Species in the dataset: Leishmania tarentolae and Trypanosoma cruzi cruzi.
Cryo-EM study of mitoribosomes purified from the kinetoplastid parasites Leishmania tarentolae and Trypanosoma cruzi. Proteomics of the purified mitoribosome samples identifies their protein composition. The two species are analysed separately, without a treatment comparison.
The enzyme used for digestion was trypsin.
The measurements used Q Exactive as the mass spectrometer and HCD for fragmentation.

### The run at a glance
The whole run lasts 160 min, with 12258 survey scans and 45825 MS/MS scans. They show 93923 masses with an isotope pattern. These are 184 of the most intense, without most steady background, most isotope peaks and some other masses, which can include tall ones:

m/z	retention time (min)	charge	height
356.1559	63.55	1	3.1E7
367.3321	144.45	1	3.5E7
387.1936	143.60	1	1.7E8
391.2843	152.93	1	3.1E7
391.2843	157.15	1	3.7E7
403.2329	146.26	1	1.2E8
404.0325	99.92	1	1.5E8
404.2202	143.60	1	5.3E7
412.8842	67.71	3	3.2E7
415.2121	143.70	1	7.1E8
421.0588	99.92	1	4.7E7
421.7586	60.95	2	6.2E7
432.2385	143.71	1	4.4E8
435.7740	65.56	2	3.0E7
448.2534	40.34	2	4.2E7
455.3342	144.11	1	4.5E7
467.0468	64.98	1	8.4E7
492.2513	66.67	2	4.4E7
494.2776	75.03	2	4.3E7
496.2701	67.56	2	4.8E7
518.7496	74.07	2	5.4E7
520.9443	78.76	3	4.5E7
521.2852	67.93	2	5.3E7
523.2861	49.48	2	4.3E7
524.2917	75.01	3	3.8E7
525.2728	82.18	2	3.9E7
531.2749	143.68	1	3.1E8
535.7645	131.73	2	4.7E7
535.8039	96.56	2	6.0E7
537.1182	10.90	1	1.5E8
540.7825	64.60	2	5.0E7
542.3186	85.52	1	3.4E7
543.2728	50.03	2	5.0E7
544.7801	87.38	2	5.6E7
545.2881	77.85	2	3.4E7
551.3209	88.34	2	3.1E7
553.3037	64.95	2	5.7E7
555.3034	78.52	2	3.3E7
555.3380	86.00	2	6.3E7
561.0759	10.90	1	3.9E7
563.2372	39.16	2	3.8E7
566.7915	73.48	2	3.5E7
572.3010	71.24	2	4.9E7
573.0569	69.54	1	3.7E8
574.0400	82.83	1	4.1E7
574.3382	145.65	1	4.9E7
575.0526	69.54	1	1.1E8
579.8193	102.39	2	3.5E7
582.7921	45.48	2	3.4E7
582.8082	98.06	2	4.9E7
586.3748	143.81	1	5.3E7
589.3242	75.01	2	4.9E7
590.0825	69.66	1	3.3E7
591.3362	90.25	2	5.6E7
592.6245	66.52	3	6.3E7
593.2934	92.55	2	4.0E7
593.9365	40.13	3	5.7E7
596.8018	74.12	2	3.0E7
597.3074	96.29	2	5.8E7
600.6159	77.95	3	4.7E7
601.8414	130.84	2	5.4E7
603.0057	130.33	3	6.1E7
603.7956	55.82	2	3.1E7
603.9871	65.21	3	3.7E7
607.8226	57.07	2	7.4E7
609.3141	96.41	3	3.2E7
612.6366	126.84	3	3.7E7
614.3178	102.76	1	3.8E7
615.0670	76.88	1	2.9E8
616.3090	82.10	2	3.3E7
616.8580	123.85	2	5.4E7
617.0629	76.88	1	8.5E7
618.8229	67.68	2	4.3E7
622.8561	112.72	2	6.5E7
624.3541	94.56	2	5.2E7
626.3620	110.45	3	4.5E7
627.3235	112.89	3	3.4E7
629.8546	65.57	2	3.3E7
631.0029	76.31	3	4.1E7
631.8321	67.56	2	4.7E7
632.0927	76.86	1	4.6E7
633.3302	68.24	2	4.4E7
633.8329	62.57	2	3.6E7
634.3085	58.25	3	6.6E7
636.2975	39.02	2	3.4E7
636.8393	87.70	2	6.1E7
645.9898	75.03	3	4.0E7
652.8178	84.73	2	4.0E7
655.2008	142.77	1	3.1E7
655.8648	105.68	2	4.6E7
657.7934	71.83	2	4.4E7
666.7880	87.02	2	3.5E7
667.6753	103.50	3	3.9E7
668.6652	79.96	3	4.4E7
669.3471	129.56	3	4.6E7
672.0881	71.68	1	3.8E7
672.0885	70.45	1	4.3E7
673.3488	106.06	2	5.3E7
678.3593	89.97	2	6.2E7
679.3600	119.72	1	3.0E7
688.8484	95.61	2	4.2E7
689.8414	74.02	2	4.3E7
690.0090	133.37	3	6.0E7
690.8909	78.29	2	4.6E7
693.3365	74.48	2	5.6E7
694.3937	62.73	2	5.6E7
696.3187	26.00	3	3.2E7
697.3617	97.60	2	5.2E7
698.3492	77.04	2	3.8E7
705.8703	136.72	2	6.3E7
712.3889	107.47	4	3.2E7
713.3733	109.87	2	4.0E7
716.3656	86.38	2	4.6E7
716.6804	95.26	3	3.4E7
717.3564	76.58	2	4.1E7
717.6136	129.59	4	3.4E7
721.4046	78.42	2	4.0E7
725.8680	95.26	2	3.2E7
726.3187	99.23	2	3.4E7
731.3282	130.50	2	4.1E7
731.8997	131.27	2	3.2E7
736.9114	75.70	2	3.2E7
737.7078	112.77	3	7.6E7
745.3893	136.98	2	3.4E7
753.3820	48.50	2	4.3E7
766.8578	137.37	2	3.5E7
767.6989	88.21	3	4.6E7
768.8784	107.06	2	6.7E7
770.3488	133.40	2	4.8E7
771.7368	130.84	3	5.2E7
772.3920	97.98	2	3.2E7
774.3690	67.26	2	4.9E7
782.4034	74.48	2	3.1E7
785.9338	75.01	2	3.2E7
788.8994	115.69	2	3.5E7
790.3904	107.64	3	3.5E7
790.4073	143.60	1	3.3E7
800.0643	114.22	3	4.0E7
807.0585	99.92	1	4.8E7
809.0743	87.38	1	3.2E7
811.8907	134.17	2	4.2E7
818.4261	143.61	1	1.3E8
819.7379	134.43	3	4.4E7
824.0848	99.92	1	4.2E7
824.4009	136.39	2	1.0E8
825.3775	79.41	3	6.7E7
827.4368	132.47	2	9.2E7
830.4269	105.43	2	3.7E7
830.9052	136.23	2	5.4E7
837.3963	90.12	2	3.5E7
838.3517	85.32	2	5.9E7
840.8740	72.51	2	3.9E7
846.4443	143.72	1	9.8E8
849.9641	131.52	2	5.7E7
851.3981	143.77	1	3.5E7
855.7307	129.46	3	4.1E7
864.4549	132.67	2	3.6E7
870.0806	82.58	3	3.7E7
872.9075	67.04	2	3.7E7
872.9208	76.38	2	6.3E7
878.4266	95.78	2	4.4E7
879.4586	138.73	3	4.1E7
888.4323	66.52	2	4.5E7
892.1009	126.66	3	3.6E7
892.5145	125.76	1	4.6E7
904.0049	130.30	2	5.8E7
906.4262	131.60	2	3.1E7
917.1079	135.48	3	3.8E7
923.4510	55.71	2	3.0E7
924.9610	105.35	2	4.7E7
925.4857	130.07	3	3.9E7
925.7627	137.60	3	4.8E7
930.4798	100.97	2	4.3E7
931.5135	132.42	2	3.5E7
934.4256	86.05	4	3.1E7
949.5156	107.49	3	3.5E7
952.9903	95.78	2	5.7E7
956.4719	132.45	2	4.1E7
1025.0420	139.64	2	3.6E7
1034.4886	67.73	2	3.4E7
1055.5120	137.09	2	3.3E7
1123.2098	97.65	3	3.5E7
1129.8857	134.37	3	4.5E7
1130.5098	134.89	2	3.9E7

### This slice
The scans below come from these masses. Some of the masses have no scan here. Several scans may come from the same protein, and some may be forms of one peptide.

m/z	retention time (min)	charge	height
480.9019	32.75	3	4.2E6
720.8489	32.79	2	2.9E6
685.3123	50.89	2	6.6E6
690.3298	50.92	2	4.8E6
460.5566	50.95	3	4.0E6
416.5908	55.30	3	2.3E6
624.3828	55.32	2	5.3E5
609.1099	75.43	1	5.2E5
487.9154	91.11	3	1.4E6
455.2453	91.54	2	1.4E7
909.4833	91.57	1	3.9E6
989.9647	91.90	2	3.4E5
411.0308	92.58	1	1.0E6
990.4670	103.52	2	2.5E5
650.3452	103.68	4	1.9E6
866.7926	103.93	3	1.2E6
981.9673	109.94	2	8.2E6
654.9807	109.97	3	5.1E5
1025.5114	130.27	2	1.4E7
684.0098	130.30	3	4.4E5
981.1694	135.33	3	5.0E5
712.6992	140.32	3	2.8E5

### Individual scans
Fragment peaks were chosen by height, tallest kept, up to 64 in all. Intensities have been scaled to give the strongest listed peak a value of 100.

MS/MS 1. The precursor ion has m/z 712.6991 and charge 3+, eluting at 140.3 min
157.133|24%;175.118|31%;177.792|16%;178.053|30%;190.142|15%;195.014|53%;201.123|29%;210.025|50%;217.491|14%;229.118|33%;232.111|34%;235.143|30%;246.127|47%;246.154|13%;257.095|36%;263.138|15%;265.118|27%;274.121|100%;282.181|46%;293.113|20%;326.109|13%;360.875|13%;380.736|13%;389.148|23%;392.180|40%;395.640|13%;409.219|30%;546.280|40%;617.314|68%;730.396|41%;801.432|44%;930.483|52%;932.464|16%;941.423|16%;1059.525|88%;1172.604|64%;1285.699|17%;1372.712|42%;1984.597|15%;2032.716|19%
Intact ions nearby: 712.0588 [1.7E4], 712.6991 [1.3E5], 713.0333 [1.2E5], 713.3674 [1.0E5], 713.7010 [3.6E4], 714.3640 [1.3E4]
Annotation:
- y1 +R, 175.118
- y2 +A, 246.154
- y3 +Y, 409.219
- y4 +H, 546.280
- y5 +A, 617.314
- y6 +I, 730.396
- y7 +A, 801.432
- y8 +E, 930.483
- y9 +E, 1059.525
- y10 +L, 1172.604
- y11 +L, 1285.699
- y12 +S, 1372.712
- b2 +LC[Carbamidomethyl], 274.121
- a2, 246.127
- internal SL, 201.123
- internal VE, 229.118
- internal YV-CO, 235.143
- internal YV, 263.138
- internal EY-CO, 265.118
- internal EY, 293.113
- internal C[Carbamidomethyl]VE, 389.148
- internal VEY, 392.180
Likeliest peptide: LC[Carbamidomethyl]VEYVSLLEEAIAHYAR (confidence 0.99)
Protein: Uncharacterized protein (LtaPh_1708400, A0A640KF08)

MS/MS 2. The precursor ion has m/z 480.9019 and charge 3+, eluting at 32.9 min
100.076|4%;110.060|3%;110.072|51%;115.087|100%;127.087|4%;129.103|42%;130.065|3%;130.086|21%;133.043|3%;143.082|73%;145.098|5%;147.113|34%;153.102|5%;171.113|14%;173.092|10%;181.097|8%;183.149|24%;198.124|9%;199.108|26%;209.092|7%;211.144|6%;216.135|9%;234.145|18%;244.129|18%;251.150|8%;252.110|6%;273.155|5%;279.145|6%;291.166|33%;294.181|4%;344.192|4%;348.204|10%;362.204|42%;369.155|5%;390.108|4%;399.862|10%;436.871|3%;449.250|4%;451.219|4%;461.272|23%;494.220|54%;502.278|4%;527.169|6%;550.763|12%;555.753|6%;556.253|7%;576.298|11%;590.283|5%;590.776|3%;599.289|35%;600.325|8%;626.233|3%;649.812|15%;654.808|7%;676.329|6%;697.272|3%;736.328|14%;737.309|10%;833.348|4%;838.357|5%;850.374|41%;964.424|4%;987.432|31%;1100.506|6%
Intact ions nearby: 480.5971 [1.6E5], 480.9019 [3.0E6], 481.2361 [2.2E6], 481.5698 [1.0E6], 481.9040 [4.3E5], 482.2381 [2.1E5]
Annotation:
- y1 +K, 147.113
- y2 +S, 234.145
- y3 +G, 291.166
- y4 +A, 362.204
- y5 +V, 461.272
- y6 +D, 576.298
- y7 +C[Carbamidomethyl], 736.328
- y8 +N, 850.374
- y9 +H, 987.432
- y9++, 494.220
- y10++ +I, 550.763
- y11++ +P, 599.289
- y11+++, 399.862
- y12++ +T, 649.812
- b2 +AA, 143.082
- b3 +T, 244.129
- y1-H2O, 129.103
- y1-NH3, 130.086
- y3-H2O, 273.155
- y4-H2O, 344.192
- y4-NH3++, 173.092
- y8-NH3, 833.348
- y11-H2O++, 590.283
- y11-NH3++, 590.776
- y13-H2O++, 676.329
- a2, 115.087
- a3, 216.135
- internal VA, 171.113
- internal TP-H2O, 181.097
- internal PI-CO, 183.149
- internal TP, 199.108
- internal PI, 211.144
- internal IH, 251.150
- internal HN, 252.110
- internal PIH, 348.204
- internal NC[Carbamidomethyl]D, 390.108
- internal TPIH, 449.250
- internal HNC[Carbamidomethyl]D, 527.169
- internal PIHNC[Carbamidomethyl]D, 737.309
- Imm-H, 110.072
- Imm-C(cam), 133.043
Likeliest peptide: AATPIHNC[Carbamidomethyl]DVAGSK (confidence 0.99)
Protein: Uncharacterized protein (LtaPh_1708400, A0A640KF08)

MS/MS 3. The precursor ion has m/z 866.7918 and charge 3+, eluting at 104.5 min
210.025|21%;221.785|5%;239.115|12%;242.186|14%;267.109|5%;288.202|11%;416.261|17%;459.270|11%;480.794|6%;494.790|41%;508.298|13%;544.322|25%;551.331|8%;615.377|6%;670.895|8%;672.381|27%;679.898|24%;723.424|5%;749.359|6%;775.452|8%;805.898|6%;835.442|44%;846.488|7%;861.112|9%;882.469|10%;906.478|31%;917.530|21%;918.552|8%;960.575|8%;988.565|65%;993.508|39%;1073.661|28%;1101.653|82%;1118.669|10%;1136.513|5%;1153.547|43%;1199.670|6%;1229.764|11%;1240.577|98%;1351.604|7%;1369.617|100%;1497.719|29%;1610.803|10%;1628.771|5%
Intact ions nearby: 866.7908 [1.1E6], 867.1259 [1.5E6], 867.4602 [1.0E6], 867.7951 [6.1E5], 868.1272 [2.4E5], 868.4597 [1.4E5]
Annotation:
- y2 +LR, 288.202
- y3 +Q, 416.261
- y4 +Q, 544.322
- y5 +Q, 672.381
- y6 +Y, 835.442
- y7 +A, 906.478
- y8 +S, 993.508
- y9 +C[Carbamidomethyl], 1153.547
- y10 +S, 1240.577
- y11 +E, 1369.617
- y12 +K, 1497.719
- y12++, 749.359
- y13 +L, 1610.803
- y13++, 805.898
- b2 +HT, 239.115
- b4 +LR, 508.298
- b7 +PAV, 775.452
- b8 +A, 846.488
- b9 +A, 917.530
- b9++, 459.270
- b10 +A, 988.565
- b10++, 494.790
- b11 +L, 1101.653
- b11++, 551.331
- b12 +K, 1229.764
- b12++, 615.377
- b13++ +E, 679.898
- b14++ +S, 723.424
- b17++ +C[Carbamidomethyl]SA, 882.469
- y9-NH3, 1136.513
- y11-H2O, 1351.604
- b13-H2O++, 670.895
- a10, 960.575
- a11, 1073.661
- precursor-NH3+++, 861.112
- internal LK, 242.186
Likeliest peptide: HTLRPAVAAALKESC[Carbamidomethyl]SAYQQQLR (confidence 0.99)
Protein: Uncharacterized protein (LtaPh_1708400, A0A640KF08)

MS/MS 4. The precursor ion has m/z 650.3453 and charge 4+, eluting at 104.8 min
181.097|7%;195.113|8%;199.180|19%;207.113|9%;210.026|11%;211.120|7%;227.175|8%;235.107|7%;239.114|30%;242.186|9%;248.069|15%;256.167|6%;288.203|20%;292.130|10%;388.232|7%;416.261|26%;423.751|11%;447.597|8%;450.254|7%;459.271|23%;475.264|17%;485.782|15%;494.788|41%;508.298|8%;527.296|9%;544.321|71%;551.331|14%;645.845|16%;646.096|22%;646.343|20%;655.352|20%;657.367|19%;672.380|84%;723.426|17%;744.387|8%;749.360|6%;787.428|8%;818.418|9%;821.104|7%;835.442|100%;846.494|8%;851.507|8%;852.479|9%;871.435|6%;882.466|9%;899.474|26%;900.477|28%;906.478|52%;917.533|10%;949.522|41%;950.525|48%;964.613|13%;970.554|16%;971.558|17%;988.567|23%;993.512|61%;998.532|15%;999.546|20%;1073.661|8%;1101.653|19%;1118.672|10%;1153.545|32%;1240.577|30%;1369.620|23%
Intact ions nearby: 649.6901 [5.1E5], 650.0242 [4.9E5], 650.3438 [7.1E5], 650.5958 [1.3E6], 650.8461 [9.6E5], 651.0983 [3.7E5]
The same neutral mass as scan 3, in a different charge state and at about the same time. The peaks in common include that scan's y5, y6, y7, y8, y9, y10, y11 and y12++.
Annotation:
- y2 +LR, 288.203
- y3 +Q, 416.261
- y4 +Q, 544.321
- y5 +Q, 672.380
- y6 +Y, 835.442
- y7 +A, 906.478
- y8 +S, 993.512
- y9 +C[Carbamidomethyl], 1153.545
- y10 +S, 1240.577
- y11 +E, 1369.620
- y12++ +K, 749.360
- y21+++, 787.428
- y22+++ +T, 821.104
- b2 +HT, 239.114
- b4 +LR, 508.298
- b7++ +PAV, 388.232
- b8 +A, 846.494
- b8++, 423.751
- b9 +A, 917.533
- b9++, 459.271
- b10 +A, 988.567
- b10++, 494.788
- b11 +L, 1101.653
- b11++, 551.331
- b17++, 882.466
- y4-NH3, 527.296
- y5-NH3, 655.352
- y6-NH3, 818.418
- b10-H2O, 970.554
- b10-H2O++, 485.782
- a2, 211.120
- a11, 1073.661
- precursor-H2O++++, 645.845
- internal AY-CO, 207.113
- internal AY, 235.107
- internal LK, 242.186
- internal SC[Carbamidomethyl], 248.069
- internal AAL, 256.167
- internal YQ, 292.130
- precursor-H2O++++ 13C, 646.096
- precursor-H2O++++ 13C2, 646.343
- b10-H2O 13C, 971.558
Likeliest peptide: HTLRPAVAAALKESC[Carbamidomethyl]SAYQQQLR (confidence 0.99)
Protein: Uncharacterized protein (LtaPh_1708400, A0A640KF08)

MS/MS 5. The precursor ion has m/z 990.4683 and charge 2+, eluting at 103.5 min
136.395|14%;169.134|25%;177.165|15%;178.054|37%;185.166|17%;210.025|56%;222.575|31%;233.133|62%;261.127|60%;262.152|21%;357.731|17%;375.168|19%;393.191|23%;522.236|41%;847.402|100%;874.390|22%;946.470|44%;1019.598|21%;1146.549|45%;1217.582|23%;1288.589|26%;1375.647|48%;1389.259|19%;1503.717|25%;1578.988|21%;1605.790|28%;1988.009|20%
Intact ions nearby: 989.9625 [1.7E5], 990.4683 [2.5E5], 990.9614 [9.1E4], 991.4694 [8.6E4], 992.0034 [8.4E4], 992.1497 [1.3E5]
Annotation:
- y2 +SR, 262.152
- y3 +M, 393.191
- y4 +E, 522.236
- y7 +PLD, 847.402
- y8 +V, 946.470
- y10 +AE, 1146.549
- y11 +A, 1217.582
- y13 +SA, 1375.647
- y15 +GA, 1503.717
- b2 +M[Oxidation]L, 261.127
- b3 +N, 375.168
- a2, 233.133
Likeliest peptide: M[Oxidation]LNTGASAAAEVPLDEMSR as its M+1 isotope (confidence 0.99)
Protein: Uncharacterized protein (LtaPh_1708400, A0A640KF08)

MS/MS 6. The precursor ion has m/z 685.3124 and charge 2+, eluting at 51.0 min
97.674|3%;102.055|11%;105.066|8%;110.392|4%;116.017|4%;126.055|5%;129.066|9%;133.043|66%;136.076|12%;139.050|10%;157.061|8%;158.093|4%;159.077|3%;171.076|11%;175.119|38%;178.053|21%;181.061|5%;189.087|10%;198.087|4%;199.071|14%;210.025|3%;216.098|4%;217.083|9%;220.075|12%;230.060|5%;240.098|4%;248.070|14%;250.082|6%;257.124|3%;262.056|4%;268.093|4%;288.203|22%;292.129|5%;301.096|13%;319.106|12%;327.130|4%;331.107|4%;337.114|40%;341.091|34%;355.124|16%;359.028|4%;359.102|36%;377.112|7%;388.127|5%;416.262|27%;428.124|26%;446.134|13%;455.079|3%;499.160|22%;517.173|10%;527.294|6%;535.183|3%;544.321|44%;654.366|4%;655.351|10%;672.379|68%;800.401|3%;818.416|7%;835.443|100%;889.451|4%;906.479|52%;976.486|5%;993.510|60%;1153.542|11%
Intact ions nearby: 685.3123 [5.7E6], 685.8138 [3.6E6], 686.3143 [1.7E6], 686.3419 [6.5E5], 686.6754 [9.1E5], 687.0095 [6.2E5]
Relative to scan 4, the neutral mass is about 1228.74 Da lighter. The peaks in common include scan 4's y2, y3, y4, y5, y6, y7, y8 and y9.
Annotation:
- y1 +R, 175.119
- y2 +L, 288.203
- y3 +Q, 416.262
- y4 +Q, 544.321
- y5 +Q, 672.379
- y6 +Y, 835.443
- y7 +A, 906.479
- y8 +S, 993.510
- y9 +C[Carbamidomethyl], 1153.542
- b2 +ES, 217.083
- b3 +C[Carbamidomethyl], 377.112
- b5 +SA, 535.183
- y1-NH3, 158.093
- y4-NH3, 527.294
- y5-NH3, 655.351
- y6-NH3, 818.416
- y7-NH3, 889.451
- y8-NH3, 976.486
- b2-H2O, 199.071
- b3-H2O, 359.102
- b4-H2O, 446.134
- b5-H2O, 517.173
- a1, 102.055
- a2, 189.087
- internal SA, 159.077
- internal SC[Carbamidomethyl]-CO, 220.075
- internal SC[Carbamidomethyl]-H2O, 230.060
- internal SC[Carbamidomethyl], 248.070
- internal QQ, 257.124
- internal YQ, 292.129
- internal C[Carbamidomethyl]SA-H2O, 301.096
- internal C[Carbamidomethyl]SA, 319.106
- Imm-C(cam), 133.043
- Imm-Y, 136.076
Likeliest peptide: ESC[Carbamidomethyl]SAYQQQLR (confidence 0.99)
Protein: Uncharacterized protein (LtaPh_1708400, A0A640KF08)

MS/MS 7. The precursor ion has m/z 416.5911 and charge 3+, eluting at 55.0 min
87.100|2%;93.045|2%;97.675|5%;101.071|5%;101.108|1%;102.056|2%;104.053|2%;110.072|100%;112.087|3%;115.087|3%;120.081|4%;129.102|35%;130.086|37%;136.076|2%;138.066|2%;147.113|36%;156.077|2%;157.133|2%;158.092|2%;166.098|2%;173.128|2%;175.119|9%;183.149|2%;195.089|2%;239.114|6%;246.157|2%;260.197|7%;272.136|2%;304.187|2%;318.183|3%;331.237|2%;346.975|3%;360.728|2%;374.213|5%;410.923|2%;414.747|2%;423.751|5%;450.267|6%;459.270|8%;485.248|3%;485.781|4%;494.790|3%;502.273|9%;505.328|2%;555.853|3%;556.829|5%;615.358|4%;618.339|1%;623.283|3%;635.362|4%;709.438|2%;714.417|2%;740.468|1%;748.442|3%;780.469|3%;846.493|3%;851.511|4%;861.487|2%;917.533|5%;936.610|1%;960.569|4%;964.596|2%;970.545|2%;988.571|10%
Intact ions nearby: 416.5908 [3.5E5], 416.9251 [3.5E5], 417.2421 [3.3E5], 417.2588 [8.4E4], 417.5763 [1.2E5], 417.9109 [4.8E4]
Relative to scan 4, this peptide measures about 1350.60 Da lighter. The peaks in common include scan 4's b2, b8, b8++, b9, b9++, b10 and b10++.
Annotation:
- y1 +K, 147.113
- y2 +L, 260.197
- y3 +A, 331.237
- y8, 740.468
- y10++ +LR, 505.328
- y11++ +T, 555.853
- b2 +HT, 239.114
- b8, 846.493
- b8++, 423.751
- b9 +A, 917.533
- b9++, 459.270
- b10 +A, 988.571
- b10++, 494.790
- y1-H2O, 129.102
- y1-NH3, 130.086
- b8-H2O++, 414.747
- b9-H2O++, 450.267
- b10-H2O++, 485.781
- a10, 960.569
- Imm-K, 101.108
- Imm-H, 110.072
- Imm-R-NH3, 112.087
Likeliest peptide: HTLRPAVAAALK (confidence 0.99)
Protein: Uncharacterized protein (LtaPh_1708400, A0A640KF08)

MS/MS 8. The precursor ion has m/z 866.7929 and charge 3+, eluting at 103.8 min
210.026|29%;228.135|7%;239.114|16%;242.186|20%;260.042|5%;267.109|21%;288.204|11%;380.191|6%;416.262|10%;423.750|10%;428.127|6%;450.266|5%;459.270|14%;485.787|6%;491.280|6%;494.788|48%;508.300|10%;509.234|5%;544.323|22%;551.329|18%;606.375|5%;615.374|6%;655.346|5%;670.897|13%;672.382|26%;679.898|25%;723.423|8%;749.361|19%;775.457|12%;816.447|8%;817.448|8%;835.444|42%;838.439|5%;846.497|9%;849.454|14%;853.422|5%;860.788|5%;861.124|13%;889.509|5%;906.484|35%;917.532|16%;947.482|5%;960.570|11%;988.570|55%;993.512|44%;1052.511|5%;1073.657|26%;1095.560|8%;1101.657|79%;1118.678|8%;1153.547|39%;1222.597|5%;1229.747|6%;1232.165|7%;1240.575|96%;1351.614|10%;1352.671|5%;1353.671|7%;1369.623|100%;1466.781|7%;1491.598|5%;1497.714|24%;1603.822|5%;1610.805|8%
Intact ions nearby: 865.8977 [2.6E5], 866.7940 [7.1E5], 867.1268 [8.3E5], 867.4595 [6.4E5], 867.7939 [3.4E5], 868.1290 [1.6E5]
Same precursor as scan 3. Shared peaks include that scan's y7, y8, y9, y10, y11, y12, y12++ and y13.
Annotation:
- y2 +LR, 288.204
- y3 +Q, 416.262
- y4 +Q, 544.323
- y5 +Q, 672.382
- y6 +Y, 835.444
- y7 +A, 906.484
- y8 +S, 993.512
- y9 +C[Carbamidomethyl], 1153.547
- y10 +S, 1240.575
- y11 +E, 1369.623
- y12 +K, 1497.714
- y12++, 749.361
- y13 +L, 1610.805
- b2 +HT, 239.114
- b4 +LR, 508.300
- b7 +PAV, 775.457
- b8 +A, 846.497
- b8++, 423.750
- b9 +A, 917.532
- b9++, 459.270
- b10 +A, 988.570
- b10++, 494.788
- b11 +L, 1101.657
- b11++, 551.329
- b12 +K, 1229.747
- b12++, 615.374
- b13++ +E, 679.898
- b14++ +S, 723.423
- y5-NH3, 655.346
- y11-H2O, 1351.614
- b9-H2O++, 450.266
- b10-H2O++, 485.787
- b12-H2O++, 606.375
- b13-H2O++, 670.897
- b16-NH3++, 838.439
- a10, 960.570
- a11, 1073.657
- precursor-H2O+++, 860.788
- precursor-NH3+++, 861.124
- internal LK, 242.186
Likeliest peptide: HTLRPAVAAALKESC[Carbamidomethyl]SAYQQQLR (confidence 0.99)
Protein: Uncharacterized protein (LtaPh_1708400, A0A640KF08)

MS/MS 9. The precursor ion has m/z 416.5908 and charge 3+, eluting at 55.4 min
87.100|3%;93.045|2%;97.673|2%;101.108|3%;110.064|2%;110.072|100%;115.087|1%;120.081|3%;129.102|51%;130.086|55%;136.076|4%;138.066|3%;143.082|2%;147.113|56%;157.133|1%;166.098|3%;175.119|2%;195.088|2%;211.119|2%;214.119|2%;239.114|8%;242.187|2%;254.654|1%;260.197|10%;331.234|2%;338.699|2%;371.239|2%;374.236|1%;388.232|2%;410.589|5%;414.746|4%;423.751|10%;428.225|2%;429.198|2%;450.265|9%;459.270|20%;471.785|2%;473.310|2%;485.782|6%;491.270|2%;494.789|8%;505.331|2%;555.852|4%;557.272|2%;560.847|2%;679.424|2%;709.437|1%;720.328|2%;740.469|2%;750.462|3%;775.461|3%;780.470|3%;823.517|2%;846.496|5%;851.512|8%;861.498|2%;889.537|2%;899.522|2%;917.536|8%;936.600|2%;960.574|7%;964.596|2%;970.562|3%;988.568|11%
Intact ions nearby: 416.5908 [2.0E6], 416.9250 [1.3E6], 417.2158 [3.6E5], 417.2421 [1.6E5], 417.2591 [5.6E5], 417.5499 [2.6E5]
The same precursor as scan 7 and at about the same time. Shared peaks include scan 7's b10, b10++, y1, y2, y3, y8, y10++ and y11++.
Annotation:
- y1 +K, 147.113
- y2 +L, 260.197
- y3 +A, 331.234
- y5 +AA, 473.310
- y8 +PAV, 740.469
- y10++ +LR, 505.331
- y11++ +T, 555.852
- b2 +HT, 239.114
- b4++ +LR, 254.654
- b6++ +PA, 338.699
- b7 +V, 775.461
- b7++, 388.232
- b8 +A, 846.496
- b8++, 423.751
- b9 +A, 917.536
- b9++, 459.270
- b10 +A, 988.568
- b10++, 494.789
- y1-H2O, 129.102
- y1-NH3, 130.086
- y2-H2O, 242.187
- b4-NH3, 491.270
- b8-H2O++, 414.746
- b9-H2O, 899.522
- b9-H2O++, 450.265
- b10-H2O, 970.562
- b10-H2O++, 485.782
- a2, 211.119
- a9, 889.537
- a10, 960.574
- precursor-H2O+++, 410.589
- internal AA-CO, 115.087
- internal AA, 143.082
- internal AAA, 214.119
- internal TLR, 371.239
- Imm-K, 101.108
- Imm-H, 110.072
Likeliest peptide: HTLRPAVAAALK (confidence 0.99)
Protein: Uncharacterized protein (LtaPh_1708400, A0A640KF08)

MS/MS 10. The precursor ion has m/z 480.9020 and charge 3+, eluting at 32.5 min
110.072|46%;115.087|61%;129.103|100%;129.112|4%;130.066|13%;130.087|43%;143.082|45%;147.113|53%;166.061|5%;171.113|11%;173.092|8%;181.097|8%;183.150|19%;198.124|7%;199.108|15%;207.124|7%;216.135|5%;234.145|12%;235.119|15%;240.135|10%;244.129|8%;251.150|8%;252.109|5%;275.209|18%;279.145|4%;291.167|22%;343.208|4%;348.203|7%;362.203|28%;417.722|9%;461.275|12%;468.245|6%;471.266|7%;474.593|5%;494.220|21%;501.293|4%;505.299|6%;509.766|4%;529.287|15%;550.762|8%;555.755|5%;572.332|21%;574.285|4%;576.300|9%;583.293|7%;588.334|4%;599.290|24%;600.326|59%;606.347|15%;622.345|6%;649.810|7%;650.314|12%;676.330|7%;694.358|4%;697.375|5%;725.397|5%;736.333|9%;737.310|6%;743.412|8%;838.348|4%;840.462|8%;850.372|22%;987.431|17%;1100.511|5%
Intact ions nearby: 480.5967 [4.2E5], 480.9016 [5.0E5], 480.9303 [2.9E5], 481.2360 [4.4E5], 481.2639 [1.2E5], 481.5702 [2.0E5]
The same precursor as scan 2 and at about the same time. Recurring here: that scan's y6, y7, y8, y9, y9++, y10++, y11++ and y12++.
Annotation:
- y1 +K, 147.113
- y2 +S, 234.145
- y3 +G, 291.167
- y4 +A, 362.203
- y5 +V, 461.275
- y6 +D, 576.300
- y7 +C[Carbamidomethyl], 736.333
- y8 +N, 850.372
- y9 +H, 987.431
- y9++, 494.220
- y10 +I, 1100.511
- y10++, 550.762
- y11++ +P, 599.290
- y12++ +T, 649.810
- b2 +AA, 143.082
- b3 +T, 244.129
- y1-H2O, 129.103
- y1-NH3, 130.087
- y4-NH3++, 173.092
- y13-H2O++, 676.330
- a2, 115.087
- a3, 216.135
- internal VA, 171.113
- internal TP-H2O, 181.097
- internal TP, 199.108
- internal IH, 251.150
- internal HN, 252.109
- internal PIH, 348.203
- internal PIHNC[Carbamidomethyl]D, 737.310
- Imm-H, 110.072
Likeliest peptide: AATPIHNC[Carbamidomethyl]DVAGSK (confidence 0.99)
Protein: Uncharacterized protein (LtaPh_1708400, A0A640KF08)
Further peaks fit a co-eluting peptide: RVSWAPHTTEKK/3 at m/z 480.60, with y2 275.209, b3 343.208, y4 505.299, b4 529.287, b5 600.326, y5 606.347, b6 697.375, y7 840.462

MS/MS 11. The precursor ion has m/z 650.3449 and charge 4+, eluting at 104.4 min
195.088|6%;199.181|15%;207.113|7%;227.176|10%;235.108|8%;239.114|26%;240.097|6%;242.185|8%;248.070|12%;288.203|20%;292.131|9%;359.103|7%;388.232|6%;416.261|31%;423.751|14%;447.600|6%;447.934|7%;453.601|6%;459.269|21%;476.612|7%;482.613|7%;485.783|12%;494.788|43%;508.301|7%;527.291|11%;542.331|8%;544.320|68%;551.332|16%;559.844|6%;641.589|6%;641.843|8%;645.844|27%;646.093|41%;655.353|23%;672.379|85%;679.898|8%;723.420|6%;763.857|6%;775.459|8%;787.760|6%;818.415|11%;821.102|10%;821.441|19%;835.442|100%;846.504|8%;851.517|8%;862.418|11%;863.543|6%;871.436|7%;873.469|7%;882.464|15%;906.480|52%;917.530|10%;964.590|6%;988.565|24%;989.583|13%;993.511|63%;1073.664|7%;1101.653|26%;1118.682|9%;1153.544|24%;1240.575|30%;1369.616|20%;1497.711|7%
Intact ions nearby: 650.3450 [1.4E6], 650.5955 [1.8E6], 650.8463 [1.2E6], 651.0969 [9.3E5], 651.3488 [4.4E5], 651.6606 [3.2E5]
The same precursor as scan 4 and at about the same time. Shared peaks include scan 4's y5, y6, y7, y8, y9, y10, y11 and y22+++.
Annotation:
- y2 +LR, 288.203
- y3 +Q, 416.261
- y4 +Q, 544.320
- y5 +Q, 672.379
- y6 +Y, 835.442
- y7 +A, 906.480
- y8 +S, 993.511
- y9 +C[Carbamidomethyl], 1153.544
- y10 +S, 1240.575
- y11 +E, 1369.616
- y12 +K, 1497.711
- y22+++, 821.102
- b2 +HT, 239.114
- b4 +LR, 508.301
- b7 +PAV, 775.459
- b7++, 388.232
- b8++ +A, 423.751
- b9 +A, 917.530
- b9++, 459.269
- b10 +A, 988.565
- b10++, 494.788
- b11 +L, 1101.653
- b11++, 551.332
- b13++ +KE, 679.898
- b13+++, 453.601
- b14++ +S, 723.420
- b14+++, 482.613
- b17++ +C[Carbamidomethyl]SA, 882.464
- y4-NH3, 527.291
- y5-NH3, 655.353
- y6-NH3, 818.415
- b10-H2O++, 485.783
- a11, 1073.664
- precursor-H2O++++, 645.844
- precursor-NH3++++, 646.093
- internal AY-CO, 207.113
- internal AY, 235.108
- internal LK, 242.185
- internal SC[Carbamidomethyl], 248.070
- internal YQ, 292.131
- y22+++ 13C, 821.441
Likeliest peptide: HTLRPAVAAALKESC[Carbamidomethyl]SAYQQQLR (confidence 0.99)
Protein: Uncharacterized protein (LtaPh_1708400, A0A640KF08)

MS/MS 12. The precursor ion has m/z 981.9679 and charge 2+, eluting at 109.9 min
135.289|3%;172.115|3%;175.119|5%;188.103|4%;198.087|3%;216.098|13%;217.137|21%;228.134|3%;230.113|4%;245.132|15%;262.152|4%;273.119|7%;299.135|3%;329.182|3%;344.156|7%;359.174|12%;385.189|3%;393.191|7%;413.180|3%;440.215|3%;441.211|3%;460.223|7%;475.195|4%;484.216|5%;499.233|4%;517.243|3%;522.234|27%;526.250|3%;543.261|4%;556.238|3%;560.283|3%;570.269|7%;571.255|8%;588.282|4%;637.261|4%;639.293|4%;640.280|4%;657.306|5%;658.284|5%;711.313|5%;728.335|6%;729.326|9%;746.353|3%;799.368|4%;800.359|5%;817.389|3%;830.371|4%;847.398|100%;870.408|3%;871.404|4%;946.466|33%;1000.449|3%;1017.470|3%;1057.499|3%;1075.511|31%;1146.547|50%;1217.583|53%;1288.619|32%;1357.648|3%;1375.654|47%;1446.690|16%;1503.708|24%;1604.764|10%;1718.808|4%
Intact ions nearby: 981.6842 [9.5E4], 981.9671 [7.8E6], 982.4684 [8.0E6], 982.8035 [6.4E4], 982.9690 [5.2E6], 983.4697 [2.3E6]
Annotation:
- y1 +R, 175.119
- y2 +S, 262.152
- y3 +M, 393.191
- y4 +E, 522.234
- y5 +D, 637.261
- y7 +PL, 847.398
- y8 +V, 946.466
- y9 +E, 1075.511
- y10 +A, 1146.547
- y11 +A, 1217.583
- y12 +A, 1288.619
- y13 +S, 1375.654
- y14 +A, 1446.690
- y15 +G, 1503.708
- y16 +T, 1604.764
- y17 +N, 1718.808
- b2 +ML, 245.132
- b3 +N, 359.174
- b4 +T, 460.223
- b5 +G, 517.243
- b6 +A, 588.282
- b8 +SA, 746.353
- b9 +A, 817.389
- b11 +AE, 1017.470
- y7-NH3, 830.371
- y9-H2O, 1057.499
- y13-H2O, 1357.648
- b5-H2O, 499.233
- b6-H2O, 570.269
- b6-NH3, 571.255
- b7-H2O, 657.306
- b7-NH3, 658.284
- b8-H2O, 728.335
- b8-NH3, 729.326
- b9-NH3, 800.359
- b10-H2O, 870.408
- b10-NH3, 871.404
- b11-NH3, 1000.449
- a2, 217.137
- a6, 560.283
- internal NT-CO, 188.103
- internal NT-H2O, 198.087
- internal NT, 216.098
- internal LN, 228.134
- internal TGA, 230.113
- internal NTG, 273.119
- internal LNT, 329.182
- internal NTGA, 344.156
Likeliest peptide: MLNTGASAAAEVPLDEMSR (confidence 0.99)
Protein: Uncharacterized protein (LtaPh_1708400, A0A640KF08)

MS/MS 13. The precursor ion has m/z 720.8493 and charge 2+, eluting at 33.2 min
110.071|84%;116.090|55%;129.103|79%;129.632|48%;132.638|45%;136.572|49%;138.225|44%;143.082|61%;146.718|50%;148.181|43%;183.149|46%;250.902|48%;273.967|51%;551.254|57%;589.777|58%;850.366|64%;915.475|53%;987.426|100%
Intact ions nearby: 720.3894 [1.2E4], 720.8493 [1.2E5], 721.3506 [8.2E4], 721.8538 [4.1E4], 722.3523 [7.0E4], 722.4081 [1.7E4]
The same neutral mass as scan 10, in a different charge state. The peaks in common include scan 10's b2, y8 and y9.
Annotation:
- y8, 850.366
- y9 +H, 987.426
- b2 +AA, 143.082
- y1-H2O, 129.103
- Imm-H, 110.071
Likeliest peptide: AATPIHNC[Carbamidomethyl]DVAGSK (confidence 0.60)
Protein: Uncharacterized protein (LtaPh_1708400, A0A640KF08), if the peptide is right

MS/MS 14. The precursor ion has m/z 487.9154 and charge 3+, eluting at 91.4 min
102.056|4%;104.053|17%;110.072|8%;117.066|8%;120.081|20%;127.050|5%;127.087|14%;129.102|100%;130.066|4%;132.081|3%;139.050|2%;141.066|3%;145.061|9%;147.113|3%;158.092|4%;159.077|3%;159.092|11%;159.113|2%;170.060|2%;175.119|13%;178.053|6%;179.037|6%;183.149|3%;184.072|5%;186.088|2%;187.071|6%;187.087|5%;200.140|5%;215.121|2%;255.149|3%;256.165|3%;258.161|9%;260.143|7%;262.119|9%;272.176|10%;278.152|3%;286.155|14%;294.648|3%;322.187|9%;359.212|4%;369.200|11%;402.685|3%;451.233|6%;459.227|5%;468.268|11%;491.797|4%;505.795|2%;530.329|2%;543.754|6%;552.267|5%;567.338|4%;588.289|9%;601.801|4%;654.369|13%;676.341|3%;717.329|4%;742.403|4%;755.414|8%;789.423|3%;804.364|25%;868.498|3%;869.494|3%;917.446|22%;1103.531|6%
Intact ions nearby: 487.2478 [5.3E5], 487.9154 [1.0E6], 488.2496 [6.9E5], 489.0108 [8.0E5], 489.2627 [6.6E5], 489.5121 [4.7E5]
Annotation:
- y1 +R, 175.119
- y2 +F, 322.187
- y3 +E, 451.233
- y4 +H, 588.289
- y4++, 294.648
- y5 +E, 717.329
- y6 +S, 804.364
- y6++, 402.685
- y7 +L, 917.446
- y7++, 459.227
- y8 +W, 1103.531
- y8++, 552.267
- y9++ +V, 601.801
- b2 +MK, 260.143
- b3 +V, 359.212
- y1-NH3, 158.092
- y8-NH3++, 543.754
- Imm-E, 102.056
- Imm-M, 104.053
- Imm-H, 110.072
- Imm-F, 120.081
- Imm-W, 159.092
Likeliest peptide: MKVWLSEHEFR (confidence 0.99)
Protein: Uncharacterized protein (LtaPh_1708400, A0A640KF08)
Further peaks fit a co-eluting peptide: GSGEFNLTSVVGHR/3 at m/z 487.25, with b2 145.061, y3 369.200, y4 468.268, y5 567.338, y6 654.369, y7 755.414, y8 868.498

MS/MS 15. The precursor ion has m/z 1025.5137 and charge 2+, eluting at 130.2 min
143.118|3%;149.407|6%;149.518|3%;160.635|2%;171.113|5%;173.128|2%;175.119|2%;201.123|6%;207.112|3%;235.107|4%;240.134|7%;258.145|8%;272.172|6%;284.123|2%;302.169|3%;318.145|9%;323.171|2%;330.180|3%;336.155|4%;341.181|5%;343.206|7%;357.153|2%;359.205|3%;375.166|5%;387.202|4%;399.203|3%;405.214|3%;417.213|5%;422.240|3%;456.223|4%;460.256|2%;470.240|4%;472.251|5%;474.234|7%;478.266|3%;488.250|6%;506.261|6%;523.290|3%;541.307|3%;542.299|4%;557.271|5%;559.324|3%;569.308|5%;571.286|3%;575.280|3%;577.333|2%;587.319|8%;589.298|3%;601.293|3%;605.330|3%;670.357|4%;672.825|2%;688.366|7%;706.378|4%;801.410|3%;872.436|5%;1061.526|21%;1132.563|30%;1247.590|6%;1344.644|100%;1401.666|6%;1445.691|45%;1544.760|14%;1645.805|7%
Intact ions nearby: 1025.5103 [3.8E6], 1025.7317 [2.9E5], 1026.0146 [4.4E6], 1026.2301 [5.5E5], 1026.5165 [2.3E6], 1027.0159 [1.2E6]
Annotation:
- y1 +R, 175.119
- y2 +P, 272.172
- y3 +A, 343.206
- y4 +E, 472.251
- y5 +E, 601.293
- y7 +SL, 801.410
- y9 +PY, 1061.526
- y10 +A, 1132.563
- y11 +D, 1247.590
- y12 +P, 1344.644
- y12++, 672.825
- y13 +T, 1445.691
- y14 +V, 1544.760
- y15 +T, 1645.805
- b2 +GL, 171.113
- b3 +S, 258.145
- b4 +F, 405.214
- b5 +T, 506.261
- b6 +V, 605.330
- b7 +T, 706.378
- b3-H2O, 240.134
- b4-H2O, 387.202
- b5-H2O, 488.250
- b6-H2O, 587.319
- b7-H2O, 688.366
- a2, 143.118
- a5, 478.266
- a6, 577.333
- internal LS-CO, 173.128
- internal LS, 201.123
- internal SF-CO, 207.112
- internal SF, 235.107
- internal PDA, 284.123
- internal TVT, 302.169
- internal SFT-H2O, 318.145
- internal SFT, 336.155
Likeliest peptide: GLSFTVTPDAPYSLEEAPR (confidence 0.99)
Protein: Uncharacterized protein (LtaPh_1708400, A0A640KF08)

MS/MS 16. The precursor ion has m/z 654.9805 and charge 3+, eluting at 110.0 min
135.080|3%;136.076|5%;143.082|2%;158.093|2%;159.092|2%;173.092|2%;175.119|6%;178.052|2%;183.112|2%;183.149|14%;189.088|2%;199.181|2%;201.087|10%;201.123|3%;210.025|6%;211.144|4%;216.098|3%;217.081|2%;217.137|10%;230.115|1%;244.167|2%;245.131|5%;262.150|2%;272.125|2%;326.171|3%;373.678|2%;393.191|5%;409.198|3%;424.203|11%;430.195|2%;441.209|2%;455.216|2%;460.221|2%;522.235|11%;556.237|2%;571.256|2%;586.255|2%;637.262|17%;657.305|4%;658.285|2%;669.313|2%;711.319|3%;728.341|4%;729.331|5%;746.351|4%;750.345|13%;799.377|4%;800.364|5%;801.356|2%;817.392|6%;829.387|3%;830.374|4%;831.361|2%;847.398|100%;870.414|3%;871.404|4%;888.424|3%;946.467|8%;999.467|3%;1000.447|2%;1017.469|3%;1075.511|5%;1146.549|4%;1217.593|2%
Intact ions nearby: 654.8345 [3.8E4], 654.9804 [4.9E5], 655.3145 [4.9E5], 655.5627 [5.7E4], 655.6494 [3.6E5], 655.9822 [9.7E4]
The same neutral mass as scan 12, in a different charge state and at about the same time. Recurring here: scan 12's y3, y4, y5, y7, y8, y9, y10 and y11.
Annotation:
- y1 +R, 175.119
- y2 +S, 262.150
- y3 +M, 393.191
- y4 +E, 522.235
- y5 +D, 637.262
- y6 +L, 750.345
- y7 +P, 847.398
- y7++, 424.203
- y8 +V, 946.467
- y9 +E, 1075.511
- y10 +A, 1146.549
- y11 +A, 1217.593
- b2 +ML, 245.131
- b4 +NT, 460.221
- b8, 746.351
- b9 +A, 817.392
- b10 +A, 888.424
- b11 +E, 1017.469
- y1-NH3, 158.093
- y7-H2O, 829.387
- y7-NH3, 830.374
- b6-NH3, 571.256
- b7-H2O, 657.305
- b7-NH3, 658.285
- b8-H2O, 728.341
- b8-NH3, 729.331
- b9-H2O, 799.377
- b9-NH3, 800.364
- b10-H2O, 870.414
- b10-NH3, 871.404
- b11-NH3, 1000.447
- a2, 217.137
- internal AA, 143.082
- internal AE-CO, 173.092
- internal PL-CO, 183.149
- internal AE, 201.087
- internal PL, 211.144
- internal NT, 216.098
- internal TGA, 230.115
- internal AAE, 272.125
- internal EVP, 326.171
- internal PLDE, 455.216
- internal PLDEM, 586.255
Likeliest peptide: MLNTGASAAAEVPLDEMSR (confidence 0.99)
Protein: Uncharacterized protein (LtaPh_1708400, A0A640KF08)

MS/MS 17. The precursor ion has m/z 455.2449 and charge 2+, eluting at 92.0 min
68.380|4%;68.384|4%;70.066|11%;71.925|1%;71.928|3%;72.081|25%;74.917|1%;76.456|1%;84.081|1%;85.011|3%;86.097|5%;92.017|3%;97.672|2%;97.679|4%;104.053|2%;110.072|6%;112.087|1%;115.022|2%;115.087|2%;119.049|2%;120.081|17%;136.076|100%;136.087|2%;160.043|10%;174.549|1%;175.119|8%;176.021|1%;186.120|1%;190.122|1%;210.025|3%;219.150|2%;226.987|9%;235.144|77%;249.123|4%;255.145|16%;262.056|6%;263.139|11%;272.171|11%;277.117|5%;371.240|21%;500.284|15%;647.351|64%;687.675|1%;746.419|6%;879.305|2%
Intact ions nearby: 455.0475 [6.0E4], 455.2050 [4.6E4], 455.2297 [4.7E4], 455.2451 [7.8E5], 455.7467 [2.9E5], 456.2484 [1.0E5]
Annotation:
- y1 +R, 175.119
- y2 +P, 272.171
- y3 +V, 371.240
- y4 +E, 500.284
- y5 +F, 647.351
- y6 +V, 746.419
- b2 +YV, 263.139
- y2-NH3, 255.145
- a2, 235.144
- internal FE-CO, 249.123
- internal FE, 277.117
- Imm-P, 70.066
- Imm-V, 72.081
- Imm-R-NH3, 112.087
- Imm-F, 120.081
- Imm-Y, 136.076
Likeliest peptide: YVFEVPR (confidence 0.99)
Protein: Uncharacterized protein (LtaPh_1708400, A0A640KF08)

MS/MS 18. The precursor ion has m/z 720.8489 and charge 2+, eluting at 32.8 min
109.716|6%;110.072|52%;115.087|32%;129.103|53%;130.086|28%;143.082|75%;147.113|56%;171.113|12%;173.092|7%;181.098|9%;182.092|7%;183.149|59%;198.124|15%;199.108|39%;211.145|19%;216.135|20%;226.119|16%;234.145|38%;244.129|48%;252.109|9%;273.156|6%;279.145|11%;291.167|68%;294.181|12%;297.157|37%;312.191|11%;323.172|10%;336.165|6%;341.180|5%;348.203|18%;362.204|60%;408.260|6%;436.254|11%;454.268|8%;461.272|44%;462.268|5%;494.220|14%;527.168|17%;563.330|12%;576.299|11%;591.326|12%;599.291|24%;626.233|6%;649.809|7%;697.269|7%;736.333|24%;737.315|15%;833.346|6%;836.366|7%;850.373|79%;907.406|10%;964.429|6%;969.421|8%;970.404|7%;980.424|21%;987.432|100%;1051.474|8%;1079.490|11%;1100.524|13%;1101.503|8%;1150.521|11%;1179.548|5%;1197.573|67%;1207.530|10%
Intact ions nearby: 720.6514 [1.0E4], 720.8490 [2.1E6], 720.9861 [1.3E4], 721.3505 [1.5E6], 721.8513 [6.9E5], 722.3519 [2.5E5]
The same neutral mass as scan 2, at another charge and at about the same time. The peaks in common include that scan's y5, y6, y7, y8, y9, y9++, y11++ and y12++.
Annotation:
- y1 +K, 147.113
- y2 +S, 234.145
- y3 +G, 291.167
- y4 +A, 362.204
- y5 +V, 461.272
- y6 +D, 576.299
- y7 +C[Carbamidomethyl], 736.333
- y8 +N, 850.373
- y9 +H, 987.432
- y9++, 494.220
- y10 +I, 1100.524
- y11 +P, 1197.573
- y11++, 599.291
- y12++ +T, 649.809
- b2 +AA, 143.082
- b3 +T, 244.129
- b4 +P, 341.180
- b5 +I, 454.268
- b6 +H, 591.326
- b9 +NC[Carbamidomethyl]D, 980.424
- b10 +V, 1079.490
- b11 +A, 1150.521
- y1-H2O, 129.103
- y1-NH3, 130.086
- y3-H2O, 273.156
- y8-NH3, 833.346
- y9-H2O, 969.421
- y9-NH3, 970.404
- y11-H2O, 1179.548
- b3-H2O, 226.119
- b4-H2O, 323.172
- b5-H2O, 436.254
- a2, 115.087
- a3, 216.135
- a6, 563.330
- internal VA, 171.113
- internal AT, 173.092
- internal TP-H2O, 181.098
- internal PI-CO, 183.149
- internal TP, 199.108
- internal PI, 211.145
- internal HN, 252.109
- internal TPI-H2O, 294.181
- internal TPI, 312.191
- internal PIH, 348.203
- internal HNC[Carbamidomethyl]D, 527.168
- Imm-H, 110.072
Likeliest peptide: AATPIHNC[Carbamidomethyl]DVAGSK (confidence 0.99)
Protein: Uncharacterized protein (LtaPh_1708400, A0A640KF08)

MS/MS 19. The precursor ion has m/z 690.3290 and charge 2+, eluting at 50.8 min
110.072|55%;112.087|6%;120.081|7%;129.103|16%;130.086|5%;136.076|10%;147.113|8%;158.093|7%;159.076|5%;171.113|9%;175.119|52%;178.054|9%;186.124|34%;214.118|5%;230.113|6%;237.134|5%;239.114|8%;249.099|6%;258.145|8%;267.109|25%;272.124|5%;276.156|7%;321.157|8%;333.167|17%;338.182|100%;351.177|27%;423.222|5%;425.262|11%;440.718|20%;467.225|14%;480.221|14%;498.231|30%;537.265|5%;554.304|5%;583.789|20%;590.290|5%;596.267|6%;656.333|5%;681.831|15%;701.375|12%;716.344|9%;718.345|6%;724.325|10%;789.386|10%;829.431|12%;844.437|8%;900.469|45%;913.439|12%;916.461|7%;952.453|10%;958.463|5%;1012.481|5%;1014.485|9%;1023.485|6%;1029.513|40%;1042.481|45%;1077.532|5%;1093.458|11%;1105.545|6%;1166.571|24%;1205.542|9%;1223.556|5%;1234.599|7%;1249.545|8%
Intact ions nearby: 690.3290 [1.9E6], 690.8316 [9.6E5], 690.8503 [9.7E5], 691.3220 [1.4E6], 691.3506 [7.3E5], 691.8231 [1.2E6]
Annotation:
- y1 +R, 175.119
- y2 +Y, 338.182
- y3 +E, 467.225
- y4 +E, 596.267
- y5 +Q, 724.325
- y6++ +R, 440.718
- y7++ +D, 498.231
- b2 +LG, 171.113
- b6, 656.333
- b8 +QE, 913.439
- b9 +E, 1042.481
- b10 +Y, 1205.542
- y1-NH3, 158.093
- y2-NH3, 321.157
- y8-NH3, 1093.458
- y10-NH3, 1249.545
- a9, 1014.485
- internal GVD, 272.124
- Imm-R-NH3, 112.087
- Imm-Y, 136.076
Likeliest peptide: LGVDDRQEEYR (confidence 0.99)
Protein: Uncharacterized protein (LtaPh_1708400, A0A640KF08)
Further peaks fit a co-eluting peptide: MLRDAEKNFEK/2 at m/z 690.85, with y1 147.113, y2 276.156, y3 423.222, y4 537.265, b6 716.344, b7 844.437, b9 1105.545

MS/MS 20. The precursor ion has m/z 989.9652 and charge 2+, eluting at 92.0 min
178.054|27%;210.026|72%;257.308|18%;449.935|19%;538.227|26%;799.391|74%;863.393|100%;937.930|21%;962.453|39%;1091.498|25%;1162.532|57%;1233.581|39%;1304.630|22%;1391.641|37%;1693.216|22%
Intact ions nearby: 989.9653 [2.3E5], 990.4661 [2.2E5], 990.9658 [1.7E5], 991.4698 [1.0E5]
Relative to scan 12, the neutral mass is about 15.99 Da heavier. Moved by the same mass: that scan's y4 to 538.227, y7 to 863.393, y8 to 962.453, y9 to 1091.498, y10 to 1162.532.
Annotation:
- y4, 538.227
- y7 +PLD, 863.393
- y8 +V, 962.453
- y9 +E, 1091.498
- y10 +A, 1162.532
- y11 +A, 1233.581
- y12 +A, 1304.630
- y13 +S, 1391.641
- y7-CH4SO, 799.391
Likeliest peptide: MLNTGASAAAEVPLDEM[Oxidation]SR (confidence 0.90)
Protein: Uncharacterized protein (LtaPh_1708400, A0A640KF08)

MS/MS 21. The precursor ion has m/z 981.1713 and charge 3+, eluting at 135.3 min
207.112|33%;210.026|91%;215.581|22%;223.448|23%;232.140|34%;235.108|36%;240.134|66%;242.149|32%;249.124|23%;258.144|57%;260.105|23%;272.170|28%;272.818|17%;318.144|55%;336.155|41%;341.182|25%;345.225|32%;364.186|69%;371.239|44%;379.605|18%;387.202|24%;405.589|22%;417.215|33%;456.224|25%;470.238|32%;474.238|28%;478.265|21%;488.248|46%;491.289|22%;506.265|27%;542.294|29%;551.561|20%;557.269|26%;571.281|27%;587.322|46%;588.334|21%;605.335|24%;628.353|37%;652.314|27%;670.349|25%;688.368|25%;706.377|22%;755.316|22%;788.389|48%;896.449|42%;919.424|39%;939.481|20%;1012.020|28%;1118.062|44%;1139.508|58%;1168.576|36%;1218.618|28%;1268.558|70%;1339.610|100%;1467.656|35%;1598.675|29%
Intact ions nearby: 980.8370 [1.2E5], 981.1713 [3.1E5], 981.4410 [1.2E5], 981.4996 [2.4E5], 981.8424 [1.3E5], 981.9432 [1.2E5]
Annotation:
- y2 +PR, 272.170
- y3 +V, 371.239
- y17++, 1012.020
- y19++ +PD, 1118.062
- y20++ +T, 1168.576
- b3 +GLS, 258.144
- b5 +FT, 506.265
- b6 +V, 605.335
- b7 +T, 706.377
- b3-H2O, 240.134
- b4-H2O, 387.202
- b5-H2O, 488.248
- b6-H2O, 587.322
- b7-H2O, 688.368
- a5, 478.265
- internal SFT-H2O, 318.144
- internal SFT, 336.155
- internal YSL, 364.186
Likeliest peptide: GLSFTVTPDAPYSLEEAPRYVFEVPR as its M+1 isotope (confidence 0.90)
Protein: Uncharacterized protein (LtaPh_1708400, A0A640KF08)

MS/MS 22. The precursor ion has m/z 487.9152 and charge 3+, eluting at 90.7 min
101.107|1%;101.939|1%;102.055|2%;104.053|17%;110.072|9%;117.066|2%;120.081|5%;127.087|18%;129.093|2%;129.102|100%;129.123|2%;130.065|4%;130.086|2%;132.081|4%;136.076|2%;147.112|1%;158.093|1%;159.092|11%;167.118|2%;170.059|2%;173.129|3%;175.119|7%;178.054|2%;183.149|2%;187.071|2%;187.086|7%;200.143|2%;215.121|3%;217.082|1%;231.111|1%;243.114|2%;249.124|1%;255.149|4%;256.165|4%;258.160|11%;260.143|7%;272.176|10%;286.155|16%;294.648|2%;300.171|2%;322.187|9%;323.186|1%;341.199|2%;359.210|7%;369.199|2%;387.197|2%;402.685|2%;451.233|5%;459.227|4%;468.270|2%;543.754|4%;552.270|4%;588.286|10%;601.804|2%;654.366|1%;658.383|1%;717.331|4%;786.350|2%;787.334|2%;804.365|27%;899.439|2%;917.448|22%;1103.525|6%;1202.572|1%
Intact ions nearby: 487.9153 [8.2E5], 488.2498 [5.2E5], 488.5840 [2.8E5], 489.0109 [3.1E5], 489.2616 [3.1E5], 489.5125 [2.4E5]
The same precursor as scan 14. Shared peaks include scan 14's y5, y6, y6++, y7, y7++, y8, y8++ and y9++.
Annotation:
- y1 +R, 175.119
- y2 +F, 322.187
- y3 +E, 451.233
- y4 +H, 588.286
- y4++, 294.648
- y5 +E, 717.331
- y6 +S, 804.365
- y6++, 402.685
- y7 +L, 917.448
- y7++, 459.227
- y8 +W, 1103.525
- y8++, 552.270
- y9++ +V, 601.804
- b2 +MK, 260.143
- b3 +V, 359.210
- b5 +WL, 658.383
- y1-NH3, 158.093
- y6-H2O, 786.350
- y6-NH3, 787.334
- y7-H2O, 899.439
- y8-NH3++, 543.754
- b2-NH3, 243.114
- b3-H2O, 341.199
- internal SE, 217.082
- internal VW-CO, 258.160
- internal WL-CO, 272.176
- internal VW, 286.155
- internal WL, 300.171
- Imm-K, 101.107
- Imm-E, 102.055
- Imm-M, 104.053
- Imm-H, 110.072
- Imm-F, 120.081
- Imm-W, 159.092
Likeliest peptide: MKVWLSEHEFR (confidence 0.99)
Protein: Uncharacterized protein (LtaPh_1708400, A0A640KF08)

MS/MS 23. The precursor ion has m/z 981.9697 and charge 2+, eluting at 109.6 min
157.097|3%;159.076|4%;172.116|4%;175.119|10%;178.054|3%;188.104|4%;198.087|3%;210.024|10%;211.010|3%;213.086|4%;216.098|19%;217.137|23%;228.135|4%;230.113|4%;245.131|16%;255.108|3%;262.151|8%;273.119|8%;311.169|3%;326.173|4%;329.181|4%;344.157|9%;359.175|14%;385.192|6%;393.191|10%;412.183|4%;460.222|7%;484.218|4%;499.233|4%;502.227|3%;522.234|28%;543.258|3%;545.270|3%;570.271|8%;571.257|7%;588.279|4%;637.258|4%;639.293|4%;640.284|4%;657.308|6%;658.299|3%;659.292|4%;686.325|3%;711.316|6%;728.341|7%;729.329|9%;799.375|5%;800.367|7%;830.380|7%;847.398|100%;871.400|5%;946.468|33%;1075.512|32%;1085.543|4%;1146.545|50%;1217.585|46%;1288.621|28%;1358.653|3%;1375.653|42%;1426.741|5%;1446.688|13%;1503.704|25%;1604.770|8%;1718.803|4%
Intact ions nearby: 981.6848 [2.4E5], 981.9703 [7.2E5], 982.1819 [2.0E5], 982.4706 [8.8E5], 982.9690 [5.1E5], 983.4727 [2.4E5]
Same precursor as scan 12 and at about the same time. The peaks in common include scan 12's y10, y11, y12, y13, y14, y15, y16 and y17.
Annotation:
- y1 +R, 175.119
- y2 +S, 262.151
- y3 +M, 393.191
- y4 +E, 522.234
- y5 +D, 637.258
- y7 +PL, 847.398
- y8 +V, 946.468
- y9 +E, 1075.512
- y10 +A, 1146.545
- y11 +A, 1217.585
- y12 +A, 1288.621
- y13 +S, 1375.653
- y14 +A, 1446.688
- y15 +G, 1503.704
- y16 +T, 1604.770
- y17 +N, 1718.803
- b2 +ML, 245.131
- b3 +N, 359.175
- b4 +T, 460.222
- b6 +GA, 588.279
- b5-H2O, 499.233
- b6-H2O, 570.271
- b6-NH3, 571.257
- b7-H2O, 657.308
- b8-H2O, 728.341
- b8-NH3, 729.329
- b9-H2O, 799.375
- b9-NH3, 800.367
- b10-NH3, 871.400
- a2, 217.137
- internal TG, 159.076
- internal NT-CO, 188.104
- internal NT-H2O, 198.087
- internal NT, 216.098
- internal LN, 228.135
- internal TGA, 230.113
- internal NTG-H2O, 255.108
- internal NTG, 273.119
- internal LNT-H2O, 311.169
- internal EVP, 326.173
- internal LNT, 329.181
- internal NTGA, 344.157
Likeliest peptide: MLNTGASAAAEVPLDEMSR (confidence 0.99)
Protein: Uncharacterized protein (LtaPh_1708400, A0A640KF08)

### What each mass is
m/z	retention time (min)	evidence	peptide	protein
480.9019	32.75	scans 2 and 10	AATPIHNC[Carbamidomethyl]DVAGSK	Uncharacterized protein (A0A640KF08)
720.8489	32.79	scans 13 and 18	AATPIHNC[Carbamidomethyl]DVAGSK	Uncharacterized protein (A0A640KF08)
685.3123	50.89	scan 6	ESC[Carbamidomethyl]SAYQQQLR	Uncharacterized protein (A0A640KF08)
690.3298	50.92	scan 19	LGVDDRQEEYR	Uncharacterized protein (A0A640KF08)
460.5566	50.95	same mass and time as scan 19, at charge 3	LGVDDRQEEYR	Uncharacterized protein (A0A640KF08)
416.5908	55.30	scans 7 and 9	HTLRPAVAAALK	Uncharacterized protein (A0A640KF08)
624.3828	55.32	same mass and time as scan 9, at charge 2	HTLRPAVAAALK	Uncharacterized protein (A0A640KF08)
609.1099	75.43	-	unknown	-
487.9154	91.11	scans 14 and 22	MKVWLSEHEFR	Uncharacterized protein (A0A640KF08)
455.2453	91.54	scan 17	YVFEVPR	Uncharacterized protein (A0A640KF08)
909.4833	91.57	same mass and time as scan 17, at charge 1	YVFEVPR	Uncharacterized protein (A0A640KF08)
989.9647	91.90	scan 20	MLNTGASAAAEVPLDEM[Oxidation]SR	Uncharacterized protein (A0A640KF08)
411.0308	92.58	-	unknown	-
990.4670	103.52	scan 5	M[Oxidation]LNTGASAAAEVPLDEMSR as its M+1 isotope	Uncharacterized protein (A0A640KF08)
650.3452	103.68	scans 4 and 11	HTLRPAVAAALKESC[Carbamidomethyl]SAYQQQLR	Uncharacterized protein (A0A640KF08)
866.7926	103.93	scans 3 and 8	HTLRPAVAAALKESC[Carbamidomethyl]SAYQQQLR	Uncharacterized protein (A0A640KF08)
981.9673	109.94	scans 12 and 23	MLNTGASAAAEVPLDEMSR	Uncharacterized protein (A0A640KF08)
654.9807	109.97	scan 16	MLNTGASAAAEVPLDEMSR	Uncharacterized protein (A0A640KF08)
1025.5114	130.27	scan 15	GLSFTVTPDAPYSLEEAPR	Uncharacterized protein (A0A640KF08)
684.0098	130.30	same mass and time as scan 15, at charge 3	GLSFTVTPDAPYSLEEAPR	Uncharacterized protein (A0A640KF08)
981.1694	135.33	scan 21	GLSFTVTPDAPYSLEEAPRYVFEVPR as its M+1 isotope	Uncharacterized protein (A0A640KF08)
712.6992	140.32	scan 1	LC[Carbamidomethyl]VEYVSLLEEAIAHYAR	Uncharacterized protein (A0A640KF08)

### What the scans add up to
- Scans 1, 2, 3, 4, 5, 6, 7, 8, 9, 10, 11, 12, 14, 15, 16, 17, 18, 19, 20, 21, 22 and 23: 11 peptides of Uncharacterized protein (LtaPh_1708400, A0A640KF08). These scans cover residues 390-449, 461-474, 505-541 and 558-568 of its 807 residues. Scan 13 may belong here too.